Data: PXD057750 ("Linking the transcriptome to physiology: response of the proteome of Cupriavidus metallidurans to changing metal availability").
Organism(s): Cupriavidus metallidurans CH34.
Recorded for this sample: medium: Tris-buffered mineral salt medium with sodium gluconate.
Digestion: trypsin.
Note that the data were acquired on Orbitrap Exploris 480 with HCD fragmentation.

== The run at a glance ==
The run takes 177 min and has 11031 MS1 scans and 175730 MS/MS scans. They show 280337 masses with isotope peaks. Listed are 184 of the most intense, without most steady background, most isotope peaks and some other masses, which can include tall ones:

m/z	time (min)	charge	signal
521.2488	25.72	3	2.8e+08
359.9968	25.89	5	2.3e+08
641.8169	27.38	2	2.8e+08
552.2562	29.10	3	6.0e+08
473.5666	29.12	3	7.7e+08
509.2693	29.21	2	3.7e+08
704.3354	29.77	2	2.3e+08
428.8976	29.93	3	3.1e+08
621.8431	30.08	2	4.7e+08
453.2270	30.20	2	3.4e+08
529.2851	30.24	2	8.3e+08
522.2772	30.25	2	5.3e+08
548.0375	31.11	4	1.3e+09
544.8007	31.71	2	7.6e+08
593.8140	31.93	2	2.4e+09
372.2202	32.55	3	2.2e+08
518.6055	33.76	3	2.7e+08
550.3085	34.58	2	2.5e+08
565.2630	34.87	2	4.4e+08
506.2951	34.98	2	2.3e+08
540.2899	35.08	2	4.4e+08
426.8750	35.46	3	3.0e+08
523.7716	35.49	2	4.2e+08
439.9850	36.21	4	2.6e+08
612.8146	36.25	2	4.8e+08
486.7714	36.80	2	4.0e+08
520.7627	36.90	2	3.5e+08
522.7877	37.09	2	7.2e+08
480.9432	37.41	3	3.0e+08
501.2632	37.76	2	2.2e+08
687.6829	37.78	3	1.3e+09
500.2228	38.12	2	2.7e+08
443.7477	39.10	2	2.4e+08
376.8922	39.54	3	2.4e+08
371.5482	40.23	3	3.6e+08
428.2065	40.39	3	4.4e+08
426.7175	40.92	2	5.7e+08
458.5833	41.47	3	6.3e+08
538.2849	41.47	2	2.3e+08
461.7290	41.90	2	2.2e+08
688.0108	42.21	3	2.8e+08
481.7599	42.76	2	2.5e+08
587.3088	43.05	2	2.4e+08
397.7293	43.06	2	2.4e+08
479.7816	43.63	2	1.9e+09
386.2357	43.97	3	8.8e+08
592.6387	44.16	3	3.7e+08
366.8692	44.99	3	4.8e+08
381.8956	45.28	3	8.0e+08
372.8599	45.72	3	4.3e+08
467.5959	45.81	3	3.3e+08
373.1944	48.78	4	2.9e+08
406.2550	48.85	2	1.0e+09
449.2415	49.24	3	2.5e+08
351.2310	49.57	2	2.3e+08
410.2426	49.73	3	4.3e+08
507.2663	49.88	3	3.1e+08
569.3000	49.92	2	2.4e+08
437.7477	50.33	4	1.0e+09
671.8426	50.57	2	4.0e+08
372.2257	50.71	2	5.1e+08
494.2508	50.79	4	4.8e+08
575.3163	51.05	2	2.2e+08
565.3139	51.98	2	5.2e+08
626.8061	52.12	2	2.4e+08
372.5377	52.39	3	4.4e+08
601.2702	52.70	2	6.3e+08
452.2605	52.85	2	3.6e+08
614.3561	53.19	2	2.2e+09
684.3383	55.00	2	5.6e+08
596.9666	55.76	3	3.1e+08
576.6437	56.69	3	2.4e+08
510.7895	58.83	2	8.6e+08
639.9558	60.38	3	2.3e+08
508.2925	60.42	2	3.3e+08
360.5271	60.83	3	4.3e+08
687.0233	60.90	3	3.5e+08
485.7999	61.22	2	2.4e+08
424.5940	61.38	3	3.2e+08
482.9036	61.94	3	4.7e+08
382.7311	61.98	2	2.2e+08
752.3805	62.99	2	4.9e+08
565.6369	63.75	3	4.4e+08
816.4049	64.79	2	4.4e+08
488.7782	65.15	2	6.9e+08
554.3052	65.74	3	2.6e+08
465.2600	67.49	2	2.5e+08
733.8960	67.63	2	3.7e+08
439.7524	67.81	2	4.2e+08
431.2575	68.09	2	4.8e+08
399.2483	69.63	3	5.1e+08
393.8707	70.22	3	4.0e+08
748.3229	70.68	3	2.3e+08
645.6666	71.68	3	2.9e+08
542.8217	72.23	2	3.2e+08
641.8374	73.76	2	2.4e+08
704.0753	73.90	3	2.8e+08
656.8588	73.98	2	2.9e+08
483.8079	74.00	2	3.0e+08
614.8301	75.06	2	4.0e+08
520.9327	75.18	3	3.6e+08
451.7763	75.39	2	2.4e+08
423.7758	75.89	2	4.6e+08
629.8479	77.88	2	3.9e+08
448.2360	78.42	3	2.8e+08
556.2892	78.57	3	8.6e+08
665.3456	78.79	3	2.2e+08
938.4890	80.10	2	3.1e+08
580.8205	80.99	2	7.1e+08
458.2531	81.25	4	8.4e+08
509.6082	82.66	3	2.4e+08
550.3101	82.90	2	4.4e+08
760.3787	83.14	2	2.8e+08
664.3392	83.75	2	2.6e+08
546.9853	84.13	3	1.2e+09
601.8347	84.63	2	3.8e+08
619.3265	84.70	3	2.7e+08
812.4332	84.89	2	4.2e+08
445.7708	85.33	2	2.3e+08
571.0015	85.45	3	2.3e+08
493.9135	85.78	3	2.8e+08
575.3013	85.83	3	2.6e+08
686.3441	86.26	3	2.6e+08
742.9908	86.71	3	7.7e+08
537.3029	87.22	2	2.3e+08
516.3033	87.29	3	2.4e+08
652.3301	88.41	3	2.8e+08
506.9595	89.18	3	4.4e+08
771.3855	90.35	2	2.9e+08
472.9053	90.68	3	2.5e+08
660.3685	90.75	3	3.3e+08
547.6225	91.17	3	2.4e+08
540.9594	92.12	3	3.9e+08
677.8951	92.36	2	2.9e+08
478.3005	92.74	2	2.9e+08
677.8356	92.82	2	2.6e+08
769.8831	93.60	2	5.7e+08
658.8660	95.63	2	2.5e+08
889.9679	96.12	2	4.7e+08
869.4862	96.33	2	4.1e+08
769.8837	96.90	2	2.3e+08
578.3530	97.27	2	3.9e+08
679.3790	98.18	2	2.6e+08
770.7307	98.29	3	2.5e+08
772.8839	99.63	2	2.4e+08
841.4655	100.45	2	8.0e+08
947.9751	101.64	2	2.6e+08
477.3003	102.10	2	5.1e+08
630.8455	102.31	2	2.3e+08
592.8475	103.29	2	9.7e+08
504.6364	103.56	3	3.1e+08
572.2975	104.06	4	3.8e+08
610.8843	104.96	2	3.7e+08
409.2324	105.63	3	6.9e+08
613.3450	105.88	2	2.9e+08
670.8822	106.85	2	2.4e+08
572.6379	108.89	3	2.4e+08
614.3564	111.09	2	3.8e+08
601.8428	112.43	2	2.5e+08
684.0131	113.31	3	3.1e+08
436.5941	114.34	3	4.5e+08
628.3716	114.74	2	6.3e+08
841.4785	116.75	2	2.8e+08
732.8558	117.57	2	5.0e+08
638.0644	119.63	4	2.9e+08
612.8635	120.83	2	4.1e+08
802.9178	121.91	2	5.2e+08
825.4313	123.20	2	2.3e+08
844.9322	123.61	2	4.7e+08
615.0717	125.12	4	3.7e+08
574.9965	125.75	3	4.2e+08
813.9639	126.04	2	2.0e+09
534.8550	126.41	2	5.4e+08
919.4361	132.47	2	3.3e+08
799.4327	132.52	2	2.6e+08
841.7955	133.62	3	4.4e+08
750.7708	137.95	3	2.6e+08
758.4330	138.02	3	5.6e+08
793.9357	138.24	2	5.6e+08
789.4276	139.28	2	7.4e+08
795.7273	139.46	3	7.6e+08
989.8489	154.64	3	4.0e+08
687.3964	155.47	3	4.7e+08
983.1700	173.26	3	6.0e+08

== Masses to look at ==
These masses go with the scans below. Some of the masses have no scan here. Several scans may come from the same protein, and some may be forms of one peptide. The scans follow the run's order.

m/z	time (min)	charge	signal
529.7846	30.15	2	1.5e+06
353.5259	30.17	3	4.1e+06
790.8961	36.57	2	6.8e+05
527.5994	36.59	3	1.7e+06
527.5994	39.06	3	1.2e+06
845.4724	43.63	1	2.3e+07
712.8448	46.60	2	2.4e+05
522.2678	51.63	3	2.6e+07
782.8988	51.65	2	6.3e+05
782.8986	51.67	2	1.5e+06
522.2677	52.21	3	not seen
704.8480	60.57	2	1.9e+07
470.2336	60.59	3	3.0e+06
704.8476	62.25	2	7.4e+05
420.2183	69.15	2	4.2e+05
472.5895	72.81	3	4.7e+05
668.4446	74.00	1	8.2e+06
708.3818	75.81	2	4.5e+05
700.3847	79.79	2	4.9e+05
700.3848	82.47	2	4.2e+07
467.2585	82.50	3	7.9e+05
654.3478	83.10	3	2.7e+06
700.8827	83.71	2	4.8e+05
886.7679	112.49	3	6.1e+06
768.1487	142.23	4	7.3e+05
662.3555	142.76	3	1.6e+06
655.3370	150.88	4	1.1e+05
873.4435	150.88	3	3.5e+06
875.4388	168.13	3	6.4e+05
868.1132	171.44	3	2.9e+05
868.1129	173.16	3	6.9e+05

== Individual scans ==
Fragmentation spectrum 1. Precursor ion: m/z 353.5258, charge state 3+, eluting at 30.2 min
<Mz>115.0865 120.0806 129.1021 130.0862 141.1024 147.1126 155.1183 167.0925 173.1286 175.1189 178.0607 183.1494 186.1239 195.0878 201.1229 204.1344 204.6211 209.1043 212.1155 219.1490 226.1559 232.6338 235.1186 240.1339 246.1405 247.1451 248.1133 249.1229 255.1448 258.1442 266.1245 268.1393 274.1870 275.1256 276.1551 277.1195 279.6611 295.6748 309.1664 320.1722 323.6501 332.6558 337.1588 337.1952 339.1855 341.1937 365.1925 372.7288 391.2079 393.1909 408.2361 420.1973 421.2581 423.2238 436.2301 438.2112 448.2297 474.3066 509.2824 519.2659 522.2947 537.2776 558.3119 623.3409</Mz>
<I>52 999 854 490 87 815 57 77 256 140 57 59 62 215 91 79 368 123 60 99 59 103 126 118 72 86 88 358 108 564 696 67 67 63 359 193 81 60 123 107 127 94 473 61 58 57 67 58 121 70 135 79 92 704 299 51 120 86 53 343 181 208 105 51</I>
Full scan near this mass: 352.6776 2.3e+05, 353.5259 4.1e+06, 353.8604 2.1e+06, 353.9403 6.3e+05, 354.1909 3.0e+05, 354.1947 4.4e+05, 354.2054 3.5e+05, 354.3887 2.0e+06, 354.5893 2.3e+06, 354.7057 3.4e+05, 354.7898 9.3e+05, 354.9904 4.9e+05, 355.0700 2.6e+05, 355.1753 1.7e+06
Sequence: AGHAVTVFEK
P(correct): 99%
Interpreted peaks: imm(F) at 120.0806, y1-H2O at 129.1021, y1-NH3 at 130.0862, y1 at 147.1126, internal GH-CO at 167.0925, internal VT-CO at 173.1286, internal GH at 195.0878, internal VT at 201.1229, internal HA at 209.1043, y3²⁺ at 212.1155, internal VF-CO at 219.1490, internal VF at 247.1451, b3-H2O at 248.1133, internal FE-CO at 249.1229, y2-H2O at 258.1442, b3 at 266.1245, y2 at 276.1551, internal FE at 277.1195, a4 at 309.1664, b4 at 337.1588, internal GHAV at 365.1925, a5 at 408.2361, y3 at 423.2238, b5 at 436.2301, a6 at 509.2824, b6-H2O at 519.2659, y4 at 522.2947, b6 at 537.2776, y5 at 623.3409

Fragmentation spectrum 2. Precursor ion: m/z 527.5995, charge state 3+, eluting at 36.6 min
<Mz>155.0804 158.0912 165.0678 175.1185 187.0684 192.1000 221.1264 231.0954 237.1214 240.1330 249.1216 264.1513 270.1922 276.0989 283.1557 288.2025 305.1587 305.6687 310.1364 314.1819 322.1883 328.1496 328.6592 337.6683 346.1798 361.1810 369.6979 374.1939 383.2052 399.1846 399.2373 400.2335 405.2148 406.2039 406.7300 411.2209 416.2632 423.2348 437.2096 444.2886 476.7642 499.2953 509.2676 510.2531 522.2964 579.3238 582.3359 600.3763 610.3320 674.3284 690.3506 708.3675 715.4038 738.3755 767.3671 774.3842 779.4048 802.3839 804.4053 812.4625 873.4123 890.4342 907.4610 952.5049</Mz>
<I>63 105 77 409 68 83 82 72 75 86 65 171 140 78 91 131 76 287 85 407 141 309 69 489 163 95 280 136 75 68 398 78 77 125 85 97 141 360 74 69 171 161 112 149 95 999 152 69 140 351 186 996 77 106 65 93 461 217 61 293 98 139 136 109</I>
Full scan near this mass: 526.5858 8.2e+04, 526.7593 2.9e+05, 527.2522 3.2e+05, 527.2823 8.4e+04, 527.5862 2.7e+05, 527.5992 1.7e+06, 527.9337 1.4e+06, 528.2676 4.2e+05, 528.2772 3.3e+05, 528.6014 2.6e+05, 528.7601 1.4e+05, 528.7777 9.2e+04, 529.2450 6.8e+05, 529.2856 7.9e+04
Sequence: RIEQM[Oxidation]QAEGVTFR
P(correct): 99%
Interpreted peaks: y1-NH3 at 158.0912, y1 at 175.1185, internal TF-CO at 221.1264, internal TF at 249.1216, b4²⁺ at 264.1513, b2 at 270.1922, internal QM[Oxidation] at 276.0989, y2-NH3 at 305.1587, y2 at 322.1883, b5-H2O²⁺ at 328.6592, b5²⁺ at 337.6683, b3 at 399.2373, internal GVTF at 405.2148, y3-NH3 at 406.2039, y3 at 423.2348, y5 at 579.3238, b5-CH4SO at 610.3320, b5 at 674.3284, y6-H2O at 690.3506, y6 at 708.3675, y7 at 779.4048, b6 at 802.3839, y8-NH3 at 890.4342, y8 at 907.4610

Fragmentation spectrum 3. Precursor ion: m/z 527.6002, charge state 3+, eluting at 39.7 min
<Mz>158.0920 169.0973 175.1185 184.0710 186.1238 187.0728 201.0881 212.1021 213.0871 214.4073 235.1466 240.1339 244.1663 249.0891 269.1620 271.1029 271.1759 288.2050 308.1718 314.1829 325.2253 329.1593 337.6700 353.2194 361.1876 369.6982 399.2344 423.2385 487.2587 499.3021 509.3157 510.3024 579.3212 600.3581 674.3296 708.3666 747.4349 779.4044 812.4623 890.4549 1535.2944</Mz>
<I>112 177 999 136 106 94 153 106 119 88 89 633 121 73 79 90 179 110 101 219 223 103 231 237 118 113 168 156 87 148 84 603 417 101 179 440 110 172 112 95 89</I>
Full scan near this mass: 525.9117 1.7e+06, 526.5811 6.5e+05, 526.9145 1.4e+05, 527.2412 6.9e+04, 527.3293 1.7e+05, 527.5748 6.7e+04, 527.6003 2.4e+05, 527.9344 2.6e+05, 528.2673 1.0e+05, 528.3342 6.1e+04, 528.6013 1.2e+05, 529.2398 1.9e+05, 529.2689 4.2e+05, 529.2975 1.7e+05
Same precursor as scan 2, but 3 min later. Recurring here: scan 2's b3, b5, b5²⁺, y1, y3, y5, y6 and y7.
Sequence: RIEQM[Oxidation]QAEGVTFR
P(correct): 99%
Interpreted peaks: y1-NH3 at 158.0920, y1 at 175.1185, b5-NH3²⁺ at 329.1593, b5²⁺ at 337.6700, b3 at 399.2344, y3 at 423.2385, y5 at 579.3212, b5 at 674.3296, y6 at 708.3666, y7 at 779.4044

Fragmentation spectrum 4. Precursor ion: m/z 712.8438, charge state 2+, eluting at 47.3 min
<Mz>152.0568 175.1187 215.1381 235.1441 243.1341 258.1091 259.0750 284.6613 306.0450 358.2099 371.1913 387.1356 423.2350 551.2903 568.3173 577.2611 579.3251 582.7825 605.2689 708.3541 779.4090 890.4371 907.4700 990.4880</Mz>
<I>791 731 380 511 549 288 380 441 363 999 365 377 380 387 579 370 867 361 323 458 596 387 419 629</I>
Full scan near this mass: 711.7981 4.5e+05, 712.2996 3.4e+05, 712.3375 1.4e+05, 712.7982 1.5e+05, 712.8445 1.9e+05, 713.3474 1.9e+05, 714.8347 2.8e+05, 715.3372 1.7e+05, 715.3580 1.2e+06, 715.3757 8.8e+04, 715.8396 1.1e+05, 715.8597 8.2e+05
Against scan 2, this peptide measures about 156.10 Da lighter. The peaks in common include that scan's y1, y3, y5, y7 and y8. Shifted by that mass: scan 2's b3 to 243.1341 (b2 here).
Sequence: IEQM[Oxidation]QAEGVTFR
P(correct): 99%
Interpreted peaks: y1 at 175.1187, a2 at 215.1381, b2 at 243.1341, internal EQ at 258.1091, b3 at 371.1913, y3 at 423.2350, y5 at 579.3251, y10-H2O²⁺ at 582.7825, y7 at 779.4090, y8-NH3 at 890.4371, y8 at 907.4700

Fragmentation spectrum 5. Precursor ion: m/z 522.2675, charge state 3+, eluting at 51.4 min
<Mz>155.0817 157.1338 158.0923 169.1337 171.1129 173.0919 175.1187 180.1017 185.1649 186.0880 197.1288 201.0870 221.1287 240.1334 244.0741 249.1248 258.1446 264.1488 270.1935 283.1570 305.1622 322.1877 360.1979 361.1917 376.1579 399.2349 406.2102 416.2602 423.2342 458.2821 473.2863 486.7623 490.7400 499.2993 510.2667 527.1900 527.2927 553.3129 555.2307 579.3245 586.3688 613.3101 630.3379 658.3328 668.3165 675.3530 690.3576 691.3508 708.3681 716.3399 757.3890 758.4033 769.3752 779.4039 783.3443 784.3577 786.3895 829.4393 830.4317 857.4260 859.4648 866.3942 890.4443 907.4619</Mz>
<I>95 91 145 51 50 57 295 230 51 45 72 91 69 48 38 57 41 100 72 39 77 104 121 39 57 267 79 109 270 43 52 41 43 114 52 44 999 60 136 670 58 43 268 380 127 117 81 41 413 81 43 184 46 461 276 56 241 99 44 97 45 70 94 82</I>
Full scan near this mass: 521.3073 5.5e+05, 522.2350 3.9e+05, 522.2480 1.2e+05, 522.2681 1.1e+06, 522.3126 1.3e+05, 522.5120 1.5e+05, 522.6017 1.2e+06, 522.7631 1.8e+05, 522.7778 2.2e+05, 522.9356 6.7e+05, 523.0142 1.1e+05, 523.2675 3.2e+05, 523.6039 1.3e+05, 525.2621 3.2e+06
Relative to scan 2, the neutral mass is about 16.00 Da lighter. Recurring here: scan 2's b4²⁺, y1, y2, y3, y5, y6, y7 and y8. Shifted by that mass: that scan's b5 to 658.3328, b6 to 786.3895.
Sequence: RIEQMQAEGVTFR
P(correct): 99%
Interpreted peaks: y1-NH3 at 158.0923, internal AE-CO at 173.0919, y1 at 175.1187, internal AE at 201.0870, internal TF-CO at 221.1287, internal GVT-H2O at 240.1334, internal TF at 249.1248, internal GVT at 258.1446, b4²⁺ at 264.1488, b2 at 270.1935, y2-NH3 at 305.1622, y2 at 322.1877, b3 at 399.2349, y3-NH3 at 406.2102, y3 at 423.2342, a4 at 499.2993, b4-NH3 at 510.2667, b4 at 527.2927, y5 at 579.3245, a5 at 630.3379, b5 at 658.3328, y6-H2O at 690.3576, y6 at 708.3681, y7 at 779.4039, b6 at 786.3895, a7 at 829.4393, b7 at 857.4260, y8 at 907.4619

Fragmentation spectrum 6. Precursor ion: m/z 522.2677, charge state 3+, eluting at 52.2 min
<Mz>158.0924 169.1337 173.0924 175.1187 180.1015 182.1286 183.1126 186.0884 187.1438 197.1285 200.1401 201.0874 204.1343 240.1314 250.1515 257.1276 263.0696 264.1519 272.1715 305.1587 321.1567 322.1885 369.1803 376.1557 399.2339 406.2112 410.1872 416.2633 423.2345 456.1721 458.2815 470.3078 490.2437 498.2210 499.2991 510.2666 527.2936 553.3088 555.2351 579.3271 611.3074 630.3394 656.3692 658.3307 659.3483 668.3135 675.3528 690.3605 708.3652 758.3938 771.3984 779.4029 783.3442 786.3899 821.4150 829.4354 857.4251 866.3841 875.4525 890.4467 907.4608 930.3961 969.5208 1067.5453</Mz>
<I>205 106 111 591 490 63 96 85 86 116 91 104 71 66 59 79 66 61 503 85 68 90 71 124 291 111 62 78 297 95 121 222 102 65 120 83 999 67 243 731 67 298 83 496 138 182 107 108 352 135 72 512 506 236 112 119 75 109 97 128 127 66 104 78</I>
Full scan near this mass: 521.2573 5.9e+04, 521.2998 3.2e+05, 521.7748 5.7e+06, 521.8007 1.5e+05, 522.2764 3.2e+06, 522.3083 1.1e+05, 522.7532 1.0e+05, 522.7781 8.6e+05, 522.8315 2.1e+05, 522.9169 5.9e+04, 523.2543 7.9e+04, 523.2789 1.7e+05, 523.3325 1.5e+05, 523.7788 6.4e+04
Same precursor as scan 5. Recurring here: scan 5's b7, y1, y2, y3, y5, y6, y7 and y8.
Sequence: RIEQMQAEGVTFR
P(correct): 99%
Interpreted peaks: y1-NH3 at 158.0924, internal AE-CO at 173.0924, y1 at 175.1187, internal AE at 201.0874, b4²⁺ at 264.1519, y2-NH3 at 305.1587, b5-NH3²⁺ at 321.1567, y2 at 322.1885, b3 at 399.2339, y3-NH3 at 406.2112, y3 at 423.2345, a4 at 499.2991, b4-NH3 at 510.2666, b4 at 527.2936, y5 at 579.3271, a5 at 630.3394, b5 at 658.3307, y6-H2O at 690.3605, y6 at 708.3652, a6 at 758.3938, y7 at 779.4029, b6 at 786.3899, a7 at 829.4354, b7 at 857.4251, y8 at 907.4608

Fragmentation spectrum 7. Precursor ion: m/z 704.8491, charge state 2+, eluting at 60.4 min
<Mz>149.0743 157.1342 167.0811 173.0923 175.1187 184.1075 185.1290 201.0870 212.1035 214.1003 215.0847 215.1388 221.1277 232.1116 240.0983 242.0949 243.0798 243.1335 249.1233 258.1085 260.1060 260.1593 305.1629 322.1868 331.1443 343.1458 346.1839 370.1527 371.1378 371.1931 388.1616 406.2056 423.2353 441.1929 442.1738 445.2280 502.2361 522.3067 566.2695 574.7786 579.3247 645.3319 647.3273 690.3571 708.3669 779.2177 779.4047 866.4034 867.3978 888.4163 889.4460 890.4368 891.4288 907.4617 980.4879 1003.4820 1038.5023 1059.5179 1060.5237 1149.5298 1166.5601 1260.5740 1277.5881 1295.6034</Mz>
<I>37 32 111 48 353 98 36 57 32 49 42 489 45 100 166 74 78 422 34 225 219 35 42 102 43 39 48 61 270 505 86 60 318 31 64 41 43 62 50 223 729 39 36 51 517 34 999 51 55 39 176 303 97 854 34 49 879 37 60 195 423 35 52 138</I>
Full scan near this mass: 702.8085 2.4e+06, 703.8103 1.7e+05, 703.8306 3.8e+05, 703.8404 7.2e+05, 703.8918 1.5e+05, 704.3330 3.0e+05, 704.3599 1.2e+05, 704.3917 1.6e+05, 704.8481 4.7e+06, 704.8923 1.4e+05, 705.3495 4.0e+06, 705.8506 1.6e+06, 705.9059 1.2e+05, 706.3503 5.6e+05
Compared with scan 4, this peptide measures about 15.99 Da lighter. Recurring here: that scan's b2, b3, y1, y3, y5, y7 and y8.
Sequence: IEQMQAEGVTFR
P(correct): 99%
Interpreted peaks: internal AE-CO at 173.0923, y1 at 175.1187, internal AE at 201.0870, a2 at 215.1388, internal TF-CO at 221.1277, internal QM-CO at 232.1116, internal EQ-H2O at 240.0983, b2 at 243.1335, internal TF at 249.1233, internal EQ at 258.1085, internal QM at 260.1060, y2-NH3 at 305.1629, y2 at 322.1868, internal MQA at 331.1443, b3 at 371.1931, internal QMQ at 388.1616, y3-NH3 at 406.2056, y3 at 423.2353, y8-H2O²⁺ at 445.2280, b4 at 502.2361, y4 at 522.3067, y10-H2O²⁺ at 574.7786, y5 at 579.3247, y6-H2O at 690.3571, y6 at 708.3669, y7 at 779.4047, y8-H2O at 889.4460, y8-NH3 at 890.4368, y8 at 907.4617, y9 at 1038.5023, y10-NH3 at 1149.5298, y10 at 1166.5601, y11-H2O at 1277.5881, y11 at 1295.6034

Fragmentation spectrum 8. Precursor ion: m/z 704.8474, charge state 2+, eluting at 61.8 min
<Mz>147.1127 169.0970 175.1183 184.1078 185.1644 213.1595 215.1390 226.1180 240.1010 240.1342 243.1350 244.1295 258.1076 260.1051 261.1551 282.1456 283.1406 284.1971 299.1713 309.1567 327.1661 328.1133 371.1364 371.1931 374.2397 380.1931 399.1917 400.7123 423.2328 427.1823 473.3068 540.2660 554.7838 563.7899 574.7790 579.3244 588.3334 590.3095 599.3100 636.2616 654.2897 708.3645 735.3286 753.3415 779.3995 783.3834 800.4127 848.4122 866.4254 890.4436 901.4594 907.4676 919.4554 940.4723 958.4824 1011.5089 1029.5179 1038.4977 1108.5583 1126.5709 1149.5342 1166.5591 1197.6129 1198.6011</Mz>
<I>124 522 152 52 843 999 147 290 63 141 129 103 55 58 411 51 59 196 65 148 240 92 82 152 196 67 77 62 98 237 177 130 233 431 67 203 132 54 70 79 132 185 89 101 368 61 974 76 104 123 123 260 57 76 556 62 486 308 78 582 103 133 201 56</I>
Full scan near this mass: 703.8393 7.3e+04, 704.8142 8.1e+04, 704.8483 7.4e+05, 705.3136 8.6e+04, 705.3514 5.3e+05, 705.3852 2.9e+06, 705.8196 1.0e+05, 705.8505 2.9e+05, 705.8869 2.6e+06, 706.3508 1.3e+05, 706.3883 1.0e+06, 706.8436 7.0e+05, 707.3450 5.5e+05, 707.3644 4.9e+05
The same precursor as scan 7. Shared peaks include that scan's y1, y3, y5, y6, y7, y8, y9 and y10.
Sequence: IEQMQAEGVTFR
P(correct): 99%
Interpreted peaks: y1 at 175.1183, a2 at 215.1390, b2 at 243.1350, b3 at 371.1931, y3 at 423.2328, y10-H2O²⁺ at 574.7790, y5 at 579.3244, y6 at 708.3645, y7 at 779.3995, y8-NH3 at 890.4436, y8 at 907.4676, y9 at 1038.4977, y10-NH3 at 1149.5342, y10 at 1166.5591

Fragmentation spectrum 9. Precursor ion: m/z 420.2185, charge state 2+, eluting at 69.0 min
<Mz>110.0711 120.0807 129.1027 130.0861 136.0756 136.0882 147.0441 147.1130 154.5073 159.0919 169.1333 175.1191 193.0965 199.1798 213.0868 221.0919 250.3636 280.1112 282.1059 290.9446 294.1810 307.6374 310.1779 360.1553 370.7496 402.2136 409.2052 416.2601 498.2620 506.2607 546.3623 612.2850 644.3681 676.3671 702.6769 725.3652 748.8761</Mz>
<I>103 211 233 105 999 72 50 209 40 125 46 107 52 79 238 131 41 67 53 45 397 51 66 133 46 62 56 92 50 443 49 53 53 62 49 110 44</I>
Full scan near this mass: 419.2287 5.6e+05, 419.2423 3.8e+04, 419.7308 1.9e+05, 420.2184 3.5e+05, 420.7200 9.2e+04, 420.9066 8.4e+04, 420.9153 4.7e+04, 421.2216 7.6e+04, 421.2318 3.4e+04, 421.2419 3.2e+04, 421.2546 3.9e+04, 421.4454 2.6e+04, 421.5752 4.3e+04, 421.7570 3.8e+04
Sequence: YGIPDFK
P(correct): 99%
Interpreted peaks: imm(F) at 120.0807, y1-H2O at 129.1027, y1-NH3 at 130.0861, imm(Y) at 136.0756, y1 at 147.1130, a2 at 193.0965, internal PD at 213.0868, b2 at 221.0919, y2 at 294.1810, y5²⁺ at 310.1779, internal PDF at 360.1553, y3 at 409.2052, y4 at 506.2607, y6 at 676.3671

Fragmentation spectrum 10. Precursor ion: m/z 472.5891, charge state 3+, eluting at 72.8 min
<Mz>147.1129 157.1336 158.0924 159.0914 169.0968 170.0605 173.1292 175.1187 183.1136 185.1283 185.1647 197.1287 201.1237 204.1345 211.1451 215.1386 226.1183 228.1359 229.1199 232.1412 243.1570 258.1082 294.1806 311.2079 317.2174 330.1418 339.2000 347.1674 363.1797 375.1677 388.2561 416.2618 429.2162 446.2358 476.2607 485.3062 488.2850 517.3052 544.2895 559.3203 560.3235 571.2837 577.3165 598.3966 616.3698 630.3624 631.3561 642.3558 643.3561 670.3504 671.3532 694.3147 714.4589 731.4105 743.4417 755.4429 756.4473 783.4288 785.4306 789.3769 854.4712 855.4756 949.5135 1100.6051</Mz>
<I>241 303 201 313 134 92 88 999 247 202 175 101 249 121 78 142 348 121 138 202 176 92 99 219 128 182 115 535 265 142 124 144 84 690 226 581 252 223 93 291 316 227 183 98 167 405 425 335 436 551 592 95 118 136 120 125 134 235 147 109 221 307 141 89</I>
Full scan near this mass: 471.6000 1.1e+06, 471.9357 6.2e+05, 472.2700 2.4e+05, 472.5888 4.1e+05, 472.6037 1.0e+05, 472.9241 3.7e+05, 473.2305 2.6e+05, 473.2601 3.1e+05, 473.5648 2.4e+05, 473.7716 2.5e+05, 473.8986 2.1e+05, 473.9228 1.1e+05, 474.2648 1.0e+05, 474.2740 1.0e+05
Sequence: AGVM[Oxidation]VTDGALPAGIK
P(correct): 90%
Interpreted peaks: y1 at 147.1129, b3 at 228.1359, y5²⁺ at 243.1570, y3 at 317.2174, b4 at 375.1677, y4 at 388.2561, y5 at 485.3062, y6 at 598.3966
Probably co-isolated: IRDEGVIALVGDR (3+, m/z 471.60): y1 at 175.1187, y3 at 347.1674, y4 at 446.2358, y5 at 559.3203, b5 at 571.2837, b6 at 670.3504, y7 at 743.4417, b8 at 854.4712

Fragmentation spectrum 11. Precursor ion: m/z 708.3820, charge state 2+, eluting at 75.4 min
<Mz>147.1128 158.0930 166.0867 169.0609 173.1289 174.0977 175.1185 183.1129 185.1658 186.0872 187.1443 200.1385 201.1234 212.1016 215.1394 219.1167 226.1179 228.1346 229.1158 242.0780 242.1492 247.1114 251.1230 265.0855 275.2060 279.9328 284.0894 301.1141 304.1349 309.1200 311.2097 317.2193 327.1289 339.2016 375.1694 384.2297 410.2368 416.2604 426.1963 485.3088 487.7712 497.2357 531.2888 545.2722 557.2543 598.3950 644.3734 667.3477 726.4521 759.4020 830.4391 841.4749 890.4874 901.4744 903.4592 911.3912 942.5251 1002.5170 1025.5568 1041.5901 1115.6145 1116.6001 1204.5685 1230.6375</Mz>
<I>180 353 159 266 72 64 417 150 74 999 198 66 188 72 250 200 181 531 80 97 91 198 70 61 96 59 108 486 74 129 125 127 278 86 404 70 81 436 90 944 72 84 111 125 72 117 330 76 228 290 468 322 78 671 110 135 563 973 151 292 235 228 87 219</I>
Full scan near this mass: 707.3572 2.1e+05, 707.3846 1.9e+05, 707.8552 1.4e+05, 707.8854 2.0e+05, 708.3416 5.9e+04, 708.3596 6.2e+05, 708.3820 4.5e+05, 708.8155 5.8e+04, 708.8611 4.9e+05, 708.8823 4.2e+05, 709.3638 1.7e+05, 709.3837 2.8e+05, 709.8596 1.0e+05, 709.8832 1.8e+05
The same neutral mass as scan 10, in a different charge state, but 3 min later. Shared peaks include scan 10's b3, b4, y1, y3, y5 and y6.
Sequence: AGVM[Oxidation]VTDGALPAGIK
P(correct): 99%
Interpreted peaks: y1 at 147.1128, a3 at 200.1385, internal PAG at 226.1179, b3 at 228.1346, internal GAL at 242.1492, internal GVM[Oxidation] at 304.1349, y3 at 317.2193, internal GALP at 339.2016, b4 at 375.1694, b5-CH4SO at 410.2368, y5 at 485.3088, y6 at 598.3950, y8 at 726.4521, y9 at 841.4749, y10 at 942.5251, y11 at 1041.5901

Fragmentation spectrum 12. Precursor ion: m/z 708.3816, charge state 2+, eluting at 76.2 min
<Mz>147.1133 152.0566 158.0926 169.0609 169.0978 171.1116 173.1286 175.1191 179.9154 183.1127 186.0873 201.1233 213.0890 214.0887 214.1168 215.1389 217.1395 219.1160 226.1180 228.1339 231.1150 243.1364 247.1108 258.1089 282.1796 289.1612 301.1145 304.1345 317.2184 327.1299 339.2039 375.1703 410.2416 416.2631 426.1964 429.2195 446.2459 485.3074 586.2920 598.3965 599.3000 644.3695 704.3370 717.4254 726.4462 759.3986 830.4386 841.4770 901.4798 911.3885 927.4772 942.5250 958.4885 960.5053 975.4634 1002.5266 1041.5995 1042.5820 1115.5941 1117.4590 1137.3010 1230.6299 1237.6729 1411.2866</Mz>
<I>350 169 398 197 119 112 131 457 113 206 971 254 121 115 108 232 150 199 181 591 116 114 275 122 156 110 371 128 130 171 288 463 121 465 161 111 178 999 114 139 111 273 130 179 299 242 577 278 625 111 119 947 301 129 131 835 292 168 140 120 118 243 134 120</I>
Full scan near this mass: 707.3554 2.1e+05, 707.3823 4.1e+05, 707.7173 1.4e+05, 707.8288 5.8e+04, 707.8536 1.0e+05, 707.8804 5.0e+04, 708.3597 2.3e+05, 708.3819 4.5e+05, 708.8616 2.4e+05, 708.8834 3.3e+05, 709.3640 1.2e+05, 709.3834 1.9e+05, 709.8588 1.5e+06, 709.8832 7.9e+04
The same precursor as scan 11. The peaks in common include scan 11's y1, y3, y5, y6, y8, y9, y10 and y11.
Sequence: AGVM[Oxidation]VTDGALPAGIK
P(correct): 99%
Interpreted peaks: y1 at 147.1133, internal PAG at 226.1180, b3 at 228.1339, internal ALP at 282.1796, internal GVM[Oxidation] at 304.1345, y3 at 317.2184, internal GALP at 339.2039, b4 at 375.1703, b5-CH4SO at 410.2416, y5 at 485.3074, y6 at 598.3965, y8 at 726.4462, y9 at 841.4770, y10 at 942.5250, y11 at 1041.5995

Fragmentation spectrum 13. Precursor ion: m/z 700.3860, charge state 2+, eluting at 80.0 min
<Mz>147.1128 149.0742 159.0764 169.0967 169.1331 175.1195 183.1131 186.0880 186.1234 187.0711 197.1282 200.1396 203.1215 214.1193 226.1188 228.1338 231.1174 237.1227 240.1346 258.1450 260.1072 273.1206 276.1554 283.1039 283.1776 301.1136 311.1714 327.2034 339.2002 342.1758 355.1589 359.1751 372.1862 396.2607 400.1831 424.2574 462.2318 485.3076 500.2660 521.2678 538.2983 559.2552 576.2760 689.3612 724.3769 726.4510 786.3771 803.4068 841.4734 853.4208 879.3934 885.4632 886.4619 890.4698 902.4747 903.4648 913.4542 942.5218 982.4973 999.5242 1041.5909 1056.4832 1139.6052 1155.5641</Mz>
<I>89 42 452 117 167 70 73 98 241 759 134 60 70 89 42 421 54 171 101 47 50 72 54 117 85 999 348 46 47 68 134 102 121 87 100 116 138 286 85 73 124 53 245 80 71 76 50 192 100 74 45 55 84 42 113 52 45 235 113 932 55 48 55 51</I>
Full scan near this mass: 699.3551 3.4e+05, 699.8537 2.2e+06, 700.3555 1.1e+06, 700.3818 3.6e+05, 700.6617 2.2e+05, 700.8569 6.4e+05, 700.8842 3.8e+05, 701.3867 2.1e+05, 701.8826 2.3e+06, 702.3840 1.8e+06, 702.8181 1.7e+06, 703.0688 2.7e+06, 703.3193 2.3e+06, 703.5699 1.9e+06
Relative to scan 10, the neutral mass is about 15.99 Da lighter. The peaks in common include scan 10's b3, y1 and y5. Shifted by that mass: scan 10's b4 to 359.1751.
Sequence: AGVMVTDGALPAGIK
P(correct): 99%
Interpreted peaks: y1 at 147.1128, a3 at 200.1396, b3 at 228.1338, b4 at 359.1751, y5 at 485.3076, y8 at 726.4510, y9 at 841.4734, y10 at 942.5218, y11 at 1041.5909

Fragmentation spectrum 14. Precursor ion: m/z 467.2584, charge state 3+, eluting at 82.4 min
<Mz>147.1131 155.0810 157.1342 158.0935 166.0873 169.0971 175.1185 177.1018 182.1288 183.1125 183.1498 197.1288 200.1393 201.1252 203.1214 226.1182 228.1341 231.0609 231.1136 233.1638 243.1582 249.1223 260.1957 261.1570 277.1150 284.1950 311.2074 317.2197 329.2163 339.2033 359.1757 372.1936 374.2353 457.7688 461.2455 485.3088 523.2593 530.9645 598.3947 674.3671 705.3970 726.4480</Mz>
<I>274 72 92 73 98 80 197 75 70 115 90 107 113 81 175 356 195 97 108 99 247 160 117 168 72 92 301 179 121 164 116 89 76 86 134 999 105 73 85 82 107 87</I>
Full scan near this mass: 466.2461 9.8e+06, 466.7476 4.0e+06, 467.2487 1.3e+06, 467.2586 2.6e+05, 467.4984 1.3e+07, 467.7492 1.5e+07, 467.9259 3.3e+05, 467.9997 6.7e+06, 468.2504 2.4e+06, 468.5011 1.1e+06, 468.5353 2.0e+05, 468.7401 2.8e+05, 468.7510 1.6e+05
The same neutral mass as scan 13, at another charge, but 2 min later. Recurring here: scan 13's b3, b4, y1, y5 and y8.
Sequence: AGVMVTDGALPAGIK
P(correct): 99%
Interpreted peaks: y1 at 147.1131, a3 at 200.1393, internal PAG at 226.1182, b3 at 228.1341, y5²⁺ at 243.1582, y2 at 260.1957, y3 at 317.2197, internal GALP at 339.2033, b4 at 359.1757, y5 at 485.3088, y6 at 598.3947, y8 at 726.4480

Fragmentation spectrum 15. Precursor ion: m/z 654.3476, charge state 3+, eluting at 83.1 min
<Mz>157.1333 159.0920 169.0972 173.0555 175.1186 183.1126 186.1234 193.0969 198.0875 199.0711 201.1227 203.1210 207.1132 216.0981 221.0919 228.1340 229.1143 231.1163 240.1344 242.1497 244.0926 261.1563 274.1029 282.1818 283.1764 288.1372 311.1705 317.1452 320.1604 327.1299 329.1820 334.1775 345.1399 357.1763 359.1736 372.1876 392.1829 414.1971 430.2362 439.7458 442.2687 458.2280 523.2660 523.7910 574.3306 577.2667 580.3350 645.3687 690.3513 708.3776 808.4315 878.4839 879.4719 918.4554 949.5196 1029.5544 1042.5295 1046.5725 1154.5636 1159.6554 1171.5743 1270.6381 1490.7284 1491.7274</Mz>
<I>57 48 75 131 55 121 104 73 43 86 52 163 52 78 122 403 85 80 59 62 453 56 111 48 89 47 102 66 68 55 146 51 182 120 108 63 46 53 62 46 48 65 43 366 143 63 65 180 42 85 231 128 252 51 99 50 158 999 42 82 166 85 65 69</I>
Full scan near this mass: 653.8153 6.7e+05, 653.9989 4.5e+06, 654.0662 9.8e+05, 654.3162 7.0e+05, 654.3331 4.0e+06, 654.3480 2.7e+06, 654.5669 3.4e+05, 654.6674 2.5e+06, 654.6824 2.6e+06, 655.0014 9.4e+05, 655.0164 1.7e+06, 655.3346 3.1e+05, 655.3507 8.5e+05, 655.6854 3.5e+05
Relative to scan 13, this peptide measures about 561.26 Da heavier. Recurring here: that scan's b3 and b4. Shifted by that mass: scan 13's y1 to 708.3776 (y5 here), y5 to 1046.5725 (y9 here).
Sequence: AGVMVTDGALPAGIK[Carbamidomethyl]NYAR
P(correct): 90%
Interpreted peaks: y1 at 175.1186, b3 at 228.1340, internal GAL at 242.1497, internal DGA at 244.0926, internal TDG at 274.1029, internal ALP at 282.1818, internal GVM at 288.1372, internal TDGA at 345.1399, internal DGAL at 357.1763, b4 at 359.1736, y7²⁺ at 439.7458, y4 at 523.2660, y9²⁺ at 523.7910, y10²⁺ at 580.3350, y5 at 708.3776, y7 at 878.4839, y8 at 949.5196, y9-NH3 at 1029.5544, y9 at 1046.5725, y10 at 1159.6554

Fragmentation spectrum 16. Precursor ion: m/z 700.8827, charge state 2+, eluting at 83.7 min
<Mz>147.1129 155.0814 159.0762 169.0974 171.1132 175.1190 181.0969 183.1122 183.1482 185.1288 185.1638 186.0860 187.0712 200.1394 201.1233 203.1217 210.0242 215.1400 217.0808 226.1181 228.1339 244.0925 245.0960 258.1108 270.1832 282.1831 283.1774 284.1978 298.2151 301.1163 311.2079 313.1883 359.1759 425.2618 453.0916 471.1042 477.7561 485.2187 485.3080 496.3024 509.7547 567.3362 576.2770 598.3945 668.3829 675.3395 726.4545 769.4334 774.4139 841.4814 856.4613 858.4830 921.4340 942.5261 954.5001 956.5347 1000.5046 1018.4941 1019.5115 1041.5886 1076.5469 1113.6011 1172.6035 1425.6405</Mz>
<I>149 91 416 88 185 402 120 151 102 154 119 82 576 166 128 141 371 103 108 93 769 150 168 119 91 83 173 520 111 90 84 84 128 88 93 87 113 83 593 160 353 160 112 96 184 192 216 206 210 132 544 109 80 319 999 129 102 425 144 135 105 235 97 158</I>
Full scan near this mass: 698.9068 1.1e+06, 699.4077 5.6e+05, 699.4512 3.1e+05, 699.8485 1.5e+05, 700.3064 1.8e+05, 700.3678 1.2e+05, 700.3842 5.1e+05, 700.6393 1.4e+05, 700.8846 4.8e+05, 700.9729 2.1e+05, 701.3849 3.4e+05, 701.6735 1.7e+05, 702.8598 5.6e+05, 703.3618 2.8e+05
Sequence: AGVMVTDGALPAGIK as its M+1 isotope
P(correct): 99%
Interpreted peaks: y1 at 147.1129, a3 at 200.1394, internal PAG at 226.1181, b3 at 228.1339, internal DGA at 244.0925, internal ALP at 282.1831, b4 at 359.1759, y5 at 485.3080, y6 at 598.3945, y8 at 726.4545, y9 at 841.4814, y10 at 942.5261, y11 at 1041.5886

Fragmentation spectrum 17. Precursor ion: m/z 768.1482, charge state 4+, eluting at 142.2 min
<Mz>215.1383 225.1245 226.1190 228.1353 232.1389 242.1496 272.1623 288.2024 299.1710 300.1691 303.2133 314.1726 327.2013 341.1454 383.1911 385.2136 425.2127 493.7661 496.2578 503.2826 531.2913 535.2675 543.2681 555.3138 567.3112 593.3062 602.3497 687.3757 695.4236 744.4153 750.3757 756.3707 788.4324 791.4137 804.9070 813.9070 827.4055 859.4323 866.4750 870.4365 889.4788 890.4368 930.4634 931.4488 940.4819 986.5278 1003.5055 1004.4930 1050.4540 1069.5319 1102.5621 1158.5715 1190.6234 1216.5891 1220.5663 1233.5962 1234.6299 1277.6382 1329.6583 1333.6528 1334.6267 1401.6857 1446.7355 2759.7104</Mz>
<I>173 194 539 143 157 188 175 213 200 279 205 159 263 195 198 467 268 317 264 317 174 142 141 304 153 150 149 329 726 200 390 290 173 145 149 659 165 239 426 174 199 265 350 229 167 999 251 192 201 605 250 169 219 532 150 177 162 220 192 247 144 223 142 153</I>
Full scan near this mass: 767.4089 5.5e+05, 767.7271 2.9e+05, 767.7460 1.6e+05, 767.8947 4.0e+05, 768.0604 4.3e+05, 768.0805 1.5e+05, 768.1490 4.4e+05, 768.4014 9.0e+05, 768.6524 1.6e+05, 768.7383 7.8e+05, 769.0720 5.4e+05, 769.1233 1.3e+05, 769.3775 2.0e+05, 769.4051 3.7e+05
Sequence: DLAGVHYALEFLIPQN[Deamidated]KEVAGDGVNEIR as its M+1 isotope
P(correct): 80%
Competing matches: DLAGVHYALEFLIPQ[Deamidated]NKEVAGDGVNEIR as its M+1 isotope, probability 10%
Interpreted peaks, taking the likeliest candidate: internal AGV at 228.1353, internal LAG at 242.1496, a3 at 272.1623, y2 at 288.2024, internal ALE at 314.1726, internal PQN[Deamidated] at 341.1454, internal LEFL at 503.2826, y4 at 531.2913, b10²⁺ at 535.2675, b6 at 593.3062, y6 at 687.3757, b7 at 756.3707, y15-H2O²⁺ at 804.9070, y15²⁺ at 813.9070, b8 at 827.4055, y8 at 859.4323, y16²⁺ at 870.4365, y9 at 930.4634, b9 at 940.4819, b10 at 1069.5319, y11 at 1158.5715, b11 at 1216.5891, b12 at 1329.6583, y13 at 1401.6857

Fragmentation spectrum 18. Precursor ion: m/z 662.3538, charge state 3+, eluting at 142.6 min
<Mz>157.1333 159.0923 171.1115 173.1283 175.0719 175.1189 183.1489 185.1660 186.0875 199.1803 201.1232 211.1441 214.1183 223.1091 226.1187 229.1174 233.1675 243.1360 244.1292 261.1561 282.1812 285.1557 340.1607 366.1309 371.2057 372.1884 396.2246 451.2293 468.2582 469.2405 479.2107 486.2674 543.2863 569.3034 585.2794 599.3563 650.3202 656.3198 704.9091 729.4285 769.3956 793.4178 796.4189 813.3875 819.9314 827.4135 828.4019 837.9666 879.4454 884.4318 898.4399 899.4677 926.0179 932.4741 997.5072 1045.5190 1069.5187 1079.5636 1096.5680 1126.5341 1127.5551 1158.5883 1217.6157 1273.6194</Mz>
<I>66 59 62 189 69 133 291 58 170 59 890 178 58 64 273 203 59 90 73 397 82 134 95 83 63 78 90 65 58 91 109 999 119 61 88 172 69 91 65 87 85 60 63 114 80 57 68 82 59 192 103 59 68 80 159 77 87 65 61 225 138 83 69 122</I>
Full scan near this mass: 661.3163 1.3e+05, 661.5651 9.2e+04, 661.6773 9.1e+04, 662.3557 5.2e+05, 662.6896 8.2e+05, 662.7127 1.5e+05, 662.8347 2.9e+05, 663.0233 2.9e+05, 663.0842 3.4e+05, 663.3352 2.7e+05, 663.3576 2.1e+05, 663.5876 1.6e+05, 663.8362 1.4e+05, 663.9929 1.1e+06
Sequence: DLAGVH[Carbamidomethyl]YALEFLIPQNK
P(correct): 70%
Competing matches: none of these, probability 30%
Interpreted peaks: internal IP-CO at 183.1489, a2 at 201.1232, internal IP at 211.1441, internal PQ at 226.1187, b2 at 229.1174, y2-NH3 at 244.1292, y2 at 261.1561, internal PQN at 340.1607, y3-H2O at 371.2057, y3-NH3 at 372.1884, y4-H2O at 468.2582, y4-NH3 at 469.2405, y4 at 486.2674, y5 at 599.3563, b6 at 650.3202, b7 at 813.3875, b8 at 884.4318, b9 at 997.5072, b10 at 1126.5341, b11 at 1273.6194

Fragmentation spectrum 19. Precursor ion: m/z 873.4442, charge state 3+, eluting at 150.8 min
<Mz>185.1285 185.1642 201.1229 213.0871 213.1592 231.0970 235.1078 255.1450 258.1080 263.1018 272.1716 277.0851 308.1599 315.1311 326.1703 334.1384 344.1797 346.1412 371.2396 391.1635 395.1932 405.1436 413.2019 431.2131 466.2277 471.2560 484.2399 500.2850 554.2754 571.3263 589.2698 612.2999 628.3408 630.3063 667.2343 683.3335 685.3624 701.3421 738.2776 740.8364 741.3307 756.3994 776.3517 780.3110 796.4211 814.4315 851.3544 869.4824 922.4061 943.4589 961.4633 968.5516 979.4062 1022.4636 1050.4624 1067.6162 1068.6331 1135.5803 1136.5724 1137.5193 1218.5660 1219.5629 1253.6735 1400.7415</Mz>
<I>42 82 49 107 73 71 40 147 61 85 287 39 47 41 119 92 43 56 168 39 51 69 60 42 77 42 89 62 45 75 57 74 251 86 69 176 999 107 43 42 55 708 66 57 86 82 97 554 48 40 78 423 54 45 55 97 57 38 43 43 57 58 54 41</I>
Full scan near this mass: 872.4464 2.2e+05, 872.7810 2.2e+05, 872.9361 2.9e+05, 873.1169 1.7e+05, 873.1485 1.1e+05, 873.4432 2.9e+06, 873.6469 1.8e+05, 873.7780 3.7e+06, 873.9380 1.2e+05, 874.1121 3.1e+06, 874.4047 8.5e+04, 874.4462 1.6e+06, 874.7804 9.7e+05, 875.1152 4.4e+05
Sequence: ETISAQALM[Oxidation]EQFDAVVLAGGAEVPR
P(correct): 99%
Interpreted peaks: internal AL at 185.1285, internal VL-CO at 185.1642, internal IS at 201.1229, b2-H2O at 213.0871, internal VL at 213.1592, b2 at 231.0970, internal FD-CO at 235.1078, y2-NH3 at 255.1450, internal EQ at 258.1080, internal FD at 263.1018, y2 at 272.1716, internal M[Oxidation]E at 277.0851, internal GGAE at 315.1311, b3-H2O at 326.1703, internal FDA at 334.1384, b3 at 344.1797, y3 at 371.2396, internal QFD at 391.1635, internal M[Oxidation]EQ at 405.1436, b4-H2O at 413.2019, b4 at 431.2131, b5-H2O at 484.2399, y4 at 500.2850, b6-H2O at 612.2999, y6 at 628.3408, b6 at 630.3063, b7-H2O at 683.3335, y7 at 685.3624, b7 at 701.3421, y8 at 756.3994, b8-H2O at 796.4211, b8 at 814.4315, y9 at 869.4824, b9-H2O at 943.4589, b9 at 961.4633, y10 at 968.5516, y11 at 1067.6162, b11 at 1218.5660, b11 iso1 at 1219.5629, y13 at 1253.6735, y14 at 1400.7415

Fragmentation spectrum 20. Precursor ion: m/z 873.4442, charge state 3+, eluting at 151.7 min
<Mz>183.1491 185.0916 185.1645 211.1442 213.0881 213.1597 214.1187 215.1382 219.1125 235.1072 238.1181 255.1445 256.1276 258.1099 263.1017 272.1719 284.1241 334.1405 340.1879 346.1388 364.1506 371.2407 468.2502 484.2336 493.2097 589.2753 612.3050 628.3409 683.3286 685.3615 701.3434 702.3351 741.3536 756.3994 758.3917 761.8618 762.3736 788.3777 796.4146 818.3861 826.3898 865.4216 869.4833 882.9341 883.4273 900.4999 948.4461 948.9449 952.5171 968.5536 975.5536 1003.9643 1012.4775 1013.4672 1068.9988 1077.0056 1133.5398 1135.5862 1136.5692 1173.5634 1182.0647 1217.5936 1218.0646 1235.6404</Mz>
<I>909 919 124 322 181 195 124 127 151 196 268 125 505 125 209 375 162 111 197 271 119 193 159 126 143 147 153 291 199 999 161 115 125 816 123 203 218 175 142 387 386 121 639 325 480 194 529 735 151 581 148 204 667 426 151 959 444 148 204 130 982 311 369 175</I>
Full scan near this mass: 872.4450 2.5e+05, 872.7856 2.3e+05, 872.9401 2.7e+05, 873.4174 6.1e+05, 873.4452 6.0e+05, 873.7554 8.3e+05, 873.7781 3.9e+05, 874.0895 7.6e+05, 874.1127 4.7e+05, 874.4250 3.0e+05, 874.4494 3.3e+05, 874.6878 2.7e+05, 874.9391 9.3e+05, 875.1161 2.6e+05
Same precursor as scan 19. Recurring here: that scan's b7, y2, y3, y6, y7, y8, y9 and y10.
Sequence: ETISAQALM[Oxidation]EQFDAVVLAGGAEVPR
P(correct): 90%
Interpreted peaks: b2-H2O at 213.0881, y2-NH3 at 255.1445, internal GAE at 258.1099, y2 at 272.1719, internal FDA at 334.1405, y3 at 371.2407, y6 at 628.3409, b7-H2O at 683.3286, y7 at 685.3615, b7 at 701.3434, y8 at 756.3994, b8-H2O at 796.4146, y9 at 869.4833, y10 at 968.5536

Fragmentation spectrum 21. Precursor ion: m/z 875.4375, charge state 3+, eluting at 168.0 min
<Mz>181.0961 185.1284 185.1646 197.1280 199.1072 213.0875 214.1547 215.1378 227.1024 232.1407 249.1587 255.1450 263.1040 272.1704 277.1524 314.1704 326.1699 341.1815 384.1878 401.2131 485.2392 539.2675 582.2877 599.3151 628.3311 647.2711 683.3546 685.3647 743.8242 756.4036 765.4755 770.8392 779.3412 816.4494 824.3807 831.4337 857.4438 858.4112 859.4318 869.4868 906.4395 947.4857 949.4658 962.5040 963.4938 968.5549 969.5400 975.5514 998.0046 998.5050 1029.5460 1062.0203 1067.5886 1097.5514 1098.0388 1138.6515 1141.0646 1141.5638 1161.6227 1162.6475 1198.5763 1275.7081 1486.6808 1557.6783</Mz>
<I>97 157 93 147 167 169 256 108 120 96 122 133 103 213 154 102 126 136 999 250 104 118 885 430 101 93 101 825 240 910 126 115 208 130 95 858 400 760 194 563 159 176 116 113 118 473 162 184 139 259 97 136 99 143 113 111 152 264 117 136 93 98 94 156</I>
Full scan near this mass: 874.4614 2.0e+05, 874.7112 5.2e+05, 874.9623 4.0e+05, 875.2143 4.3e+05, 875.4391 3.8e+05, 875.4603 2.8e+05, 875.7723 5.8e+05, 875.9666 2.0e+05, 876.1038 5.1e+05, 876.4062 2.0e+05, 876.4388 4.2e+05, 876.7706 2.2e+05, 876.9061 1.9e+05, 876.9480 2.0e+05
Against scan 19, this peptide measures about 5.98 Da heavier. Recurring here: scan 19's y2, y6, y7, y8, y9 and y10.
Sequence: ETISAQALMEQFDAVVLAGGAEVPR and a sodium ion in place of a proton (+21.982 Da), position not fixed by the fragments
P(correct): 90%
Interpreted peaks: b2-H2O at 213.0875, y2-NH3 at 255.1450, y2 at 272.1704, b3-H2O at 326.1699, y6 at 628.3311, y7 at 685.3647, y8 at 756.4036, y9 at 869.4868, y10 at 968.5549, y19²⁺ at 998.0046, y19²⁺ iso1 at 998.5050, y20²⁺ at 1062.0203, y21²⁺ at 1097.5514, y12 at 1138.6515, y22²⁺ at 1141.0646, y22²⁺ iso1 at 1141.5638, b14 at 1557.6783

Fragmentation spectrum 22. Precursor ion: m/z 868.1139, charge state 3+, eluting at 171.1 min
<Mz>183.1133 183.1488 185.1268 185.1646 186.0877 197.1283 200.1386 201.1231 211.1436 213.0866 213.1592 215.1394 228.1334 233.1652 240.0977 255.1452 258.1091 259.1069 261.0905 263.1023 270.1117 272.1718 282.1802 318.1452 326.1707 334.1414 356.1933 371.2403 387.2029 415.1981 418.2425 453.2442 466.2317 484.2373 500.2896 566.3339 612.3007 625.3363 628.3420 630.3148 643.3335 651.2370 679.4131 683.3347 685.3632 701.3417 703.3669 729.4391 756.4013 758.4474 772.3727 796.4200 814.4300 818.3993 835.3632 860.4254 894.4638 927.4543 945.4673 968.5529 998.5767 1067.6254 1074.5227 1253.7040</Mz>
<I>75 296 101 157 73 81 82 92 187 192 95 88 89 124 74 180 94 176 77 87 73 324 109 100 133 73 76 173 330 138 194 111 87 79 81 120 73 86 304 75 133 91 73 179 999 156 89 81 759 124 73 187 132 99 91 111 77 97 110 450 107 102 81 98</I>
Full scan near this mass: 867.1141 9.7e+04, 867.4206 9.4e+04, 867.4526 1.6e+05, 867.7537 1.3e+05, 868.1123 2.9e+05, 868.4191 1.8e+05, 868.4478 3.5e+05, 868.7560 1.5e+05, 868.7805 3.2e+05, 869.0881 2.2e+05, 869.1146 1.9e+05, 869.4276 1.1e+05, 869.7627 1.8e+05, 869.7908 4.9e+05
Against scan 19, this peptide measures about 15.99 Da lighter. The peaks in common include that scan's y2, y3, y4, y6, y7, y8, y10 and y11. Shifted by that mass: that scan's b9 to 945.4673.
Sequence: ETISAQALMEQFDAVVLAGGAEVPR
P(correct): 99%
Interpreted peaks: internal IS-H2O at 183.1133, internal AL at 185.1268, internal VL-CO at 185.1646, internal AGG at 186.0877, internal VP at 197.1283, internal IS at 201.1231, b2-H2O at 213.0866, internal VL at 213.1592, internal TI at 215.1394, internal EQ-H2O at 240.0977, y2-NH3 at 255.1452, internal EQ at 258.1091, internal ME at 261.0905, internal FD at 263.1023, y2 at 272.1718, b3-H2O at 326.1707, internal FDA at 334.1414, y3 at 371.2403, b5-H2O at 484.2373, y4 at 500.2896, b6-H2O at 612.3007, y6 at 628.3420, b6 at 630.3148, b7-H2O at 683.3347, y7 at 685.3632, b7 at 701.3417, y8 at 756.4013, b8-H2O at 796.4200, b8 at 814.4300, b9-H2O at 927.4543, b9 at 945.4673, y10 at 968.5529, y11 at 1067.6254, b10 at 1074.5227, y13 at 1253.7040

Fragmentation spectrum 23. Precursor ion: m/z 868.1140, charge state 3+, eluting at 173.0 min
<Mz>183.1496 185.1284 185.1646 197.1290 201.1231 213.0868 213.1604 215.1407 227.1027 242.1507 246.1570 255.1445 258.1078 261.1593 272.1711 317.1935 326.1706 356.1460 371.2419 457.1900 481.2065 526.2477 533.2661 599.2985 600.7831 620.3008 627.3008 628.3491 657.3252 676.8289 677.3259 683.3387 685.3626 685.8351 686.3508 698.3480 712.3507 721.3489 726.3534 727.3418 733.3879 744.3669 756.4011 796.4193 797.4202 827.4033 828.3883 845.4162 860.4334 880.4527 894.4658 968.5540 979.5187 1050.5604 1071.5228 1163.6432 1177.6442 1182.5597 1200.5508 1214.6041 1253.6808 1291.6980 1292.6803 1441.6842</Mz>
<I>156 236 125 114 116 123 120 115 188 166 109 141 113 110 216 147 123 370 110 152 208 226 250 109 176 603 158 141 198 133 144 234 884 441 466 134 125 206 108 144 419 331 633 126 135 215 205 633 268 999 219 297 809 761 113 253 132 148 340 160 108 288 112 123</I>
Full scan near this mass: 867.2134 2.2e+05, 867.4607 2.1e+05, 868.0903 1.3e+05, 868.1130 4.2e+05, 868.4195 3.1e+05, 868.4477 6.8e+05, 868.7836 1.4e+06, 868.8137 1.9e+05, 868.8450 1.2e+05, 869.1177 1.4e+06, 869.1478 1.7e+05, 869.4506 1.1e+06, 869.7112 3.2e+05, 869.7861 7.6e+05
Same precursor as scan 22, but 2 min later. Recurring here: scan 22's y2, y3, y6, y7, y8, y10 and y13.
Sequence: ETISAQALMEQFDAVVLAGGAEVPR
P(correct): 90%
Interpreted peaks: b2-H2O at 213.0868, y2-NH3 at 255.1445, y2 at 272.1711, b3-H2O at 326.1706, y3 at 371.2419, y6 at 628.3491, b7-H2O at 683.3387, y7 at 685.3626, y8 at 756.4011, b8-H2O at 796.4193, y10 at 968.5540, y13 at 1253.6808

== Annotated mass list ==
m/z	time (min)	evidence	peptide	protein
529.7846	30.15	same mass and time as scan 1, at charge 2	AGHAVTVFEK	gltD
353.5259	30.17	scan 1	AGHAVTVFEK	gltD
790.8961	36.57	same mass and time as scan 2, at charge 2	RIEQM[Oxidation]QAEGVTFR	gltD
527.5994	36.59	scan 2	RIEQM[Oxidation]QAEGVTFR	gltD
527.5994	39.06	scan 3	RIEQM[Oxidation]QAEGVTFR	gltD
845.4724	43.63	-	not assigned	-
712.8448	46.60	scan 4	IEQM[Oxidation]QAEGVTFR	gltD
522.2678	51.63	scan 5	RIEQMQAEGVTFR	gltD
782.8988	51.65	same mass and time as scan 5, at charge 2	RIEQMQAEGVTFR	gltD
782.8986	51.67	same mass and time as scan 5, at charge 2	RIEQMQAEGVTFR	gltD
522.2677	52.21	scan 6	RIEQMQAEGVTFR	gltD
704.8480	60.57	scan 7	IEQMQAEGVTFR	gltD
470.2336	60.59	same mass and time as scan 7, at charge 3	IEQMQAEGVTFR	gltD
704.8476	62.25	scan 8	IEQMQAEGVTFR	gltD
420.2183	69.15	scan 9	YGIPDFK	gltD
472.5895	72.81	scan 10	AGVM[Oxidation]VTDGALPAGIK	gltD
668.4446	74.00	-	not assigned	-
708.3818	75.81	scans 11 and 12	AGVM[Oxidation]VTDGALPAGIK	gltD
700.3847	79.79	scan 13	AGVMVTDGALPAGIK	gltD
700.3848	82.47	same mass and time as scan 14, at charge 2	AGVMVTDGALPAGIK	gltD
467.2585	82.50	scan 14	AGVMVTDGALPAGIK	gltD
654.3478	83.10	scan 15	AGVMVTDGALPAGIK[Carbamidomethyl]NYAR	gltD
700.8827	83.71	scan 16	AGVMVTDGALPAGIK as its M+1 isotope	gltD
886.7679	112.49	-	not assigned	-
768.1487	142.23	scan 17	DLAGVHYALEFLIPQN[Deamidated]KEVAGDGVNEIR as its M+1 isotope (uncertain)	gltD
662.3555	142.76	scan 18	DLAGVH[Carbamidomethyl]YALEFLIPQNK (uncertain)	gltD, if the peptide is right
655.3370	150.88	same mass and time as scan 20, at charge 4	ETISAQALM[Oxidation]EQFDAVVLAGGAEVPR	gltD
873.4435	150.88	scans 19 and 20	ETISAQALM[Oxidation]EQFDAVVLAGGAEVPR	gltD
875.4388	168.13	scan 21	ETISAQALMEQFDAVVLAGGAEVPR and a sodium ion in place of a proton (+21.982 Da), position not fixed by the fragments	gltD
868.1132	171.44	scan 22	ETISAQALMEQFDAVVLAGGAEVPR	gltD
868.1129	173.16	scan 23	ETISAQALMEQFDAVVLAGGAEVPR	gltD

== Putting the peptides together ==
- Scans 1, 2, 3, 4, 5, 6, 7, 8, 9, 10, 11, 12, 13, 14, 15, 16, 17, 19, 20, 21, 22 and 23: 8 peptides of Glutamate synthase, 4Fe-4S protein, small subunit (gltD, Q1LI92). These scans cover residues 165-174, 184-190, 199-255 and 263-290 of its 487 residues. Scan 18 may belong here too.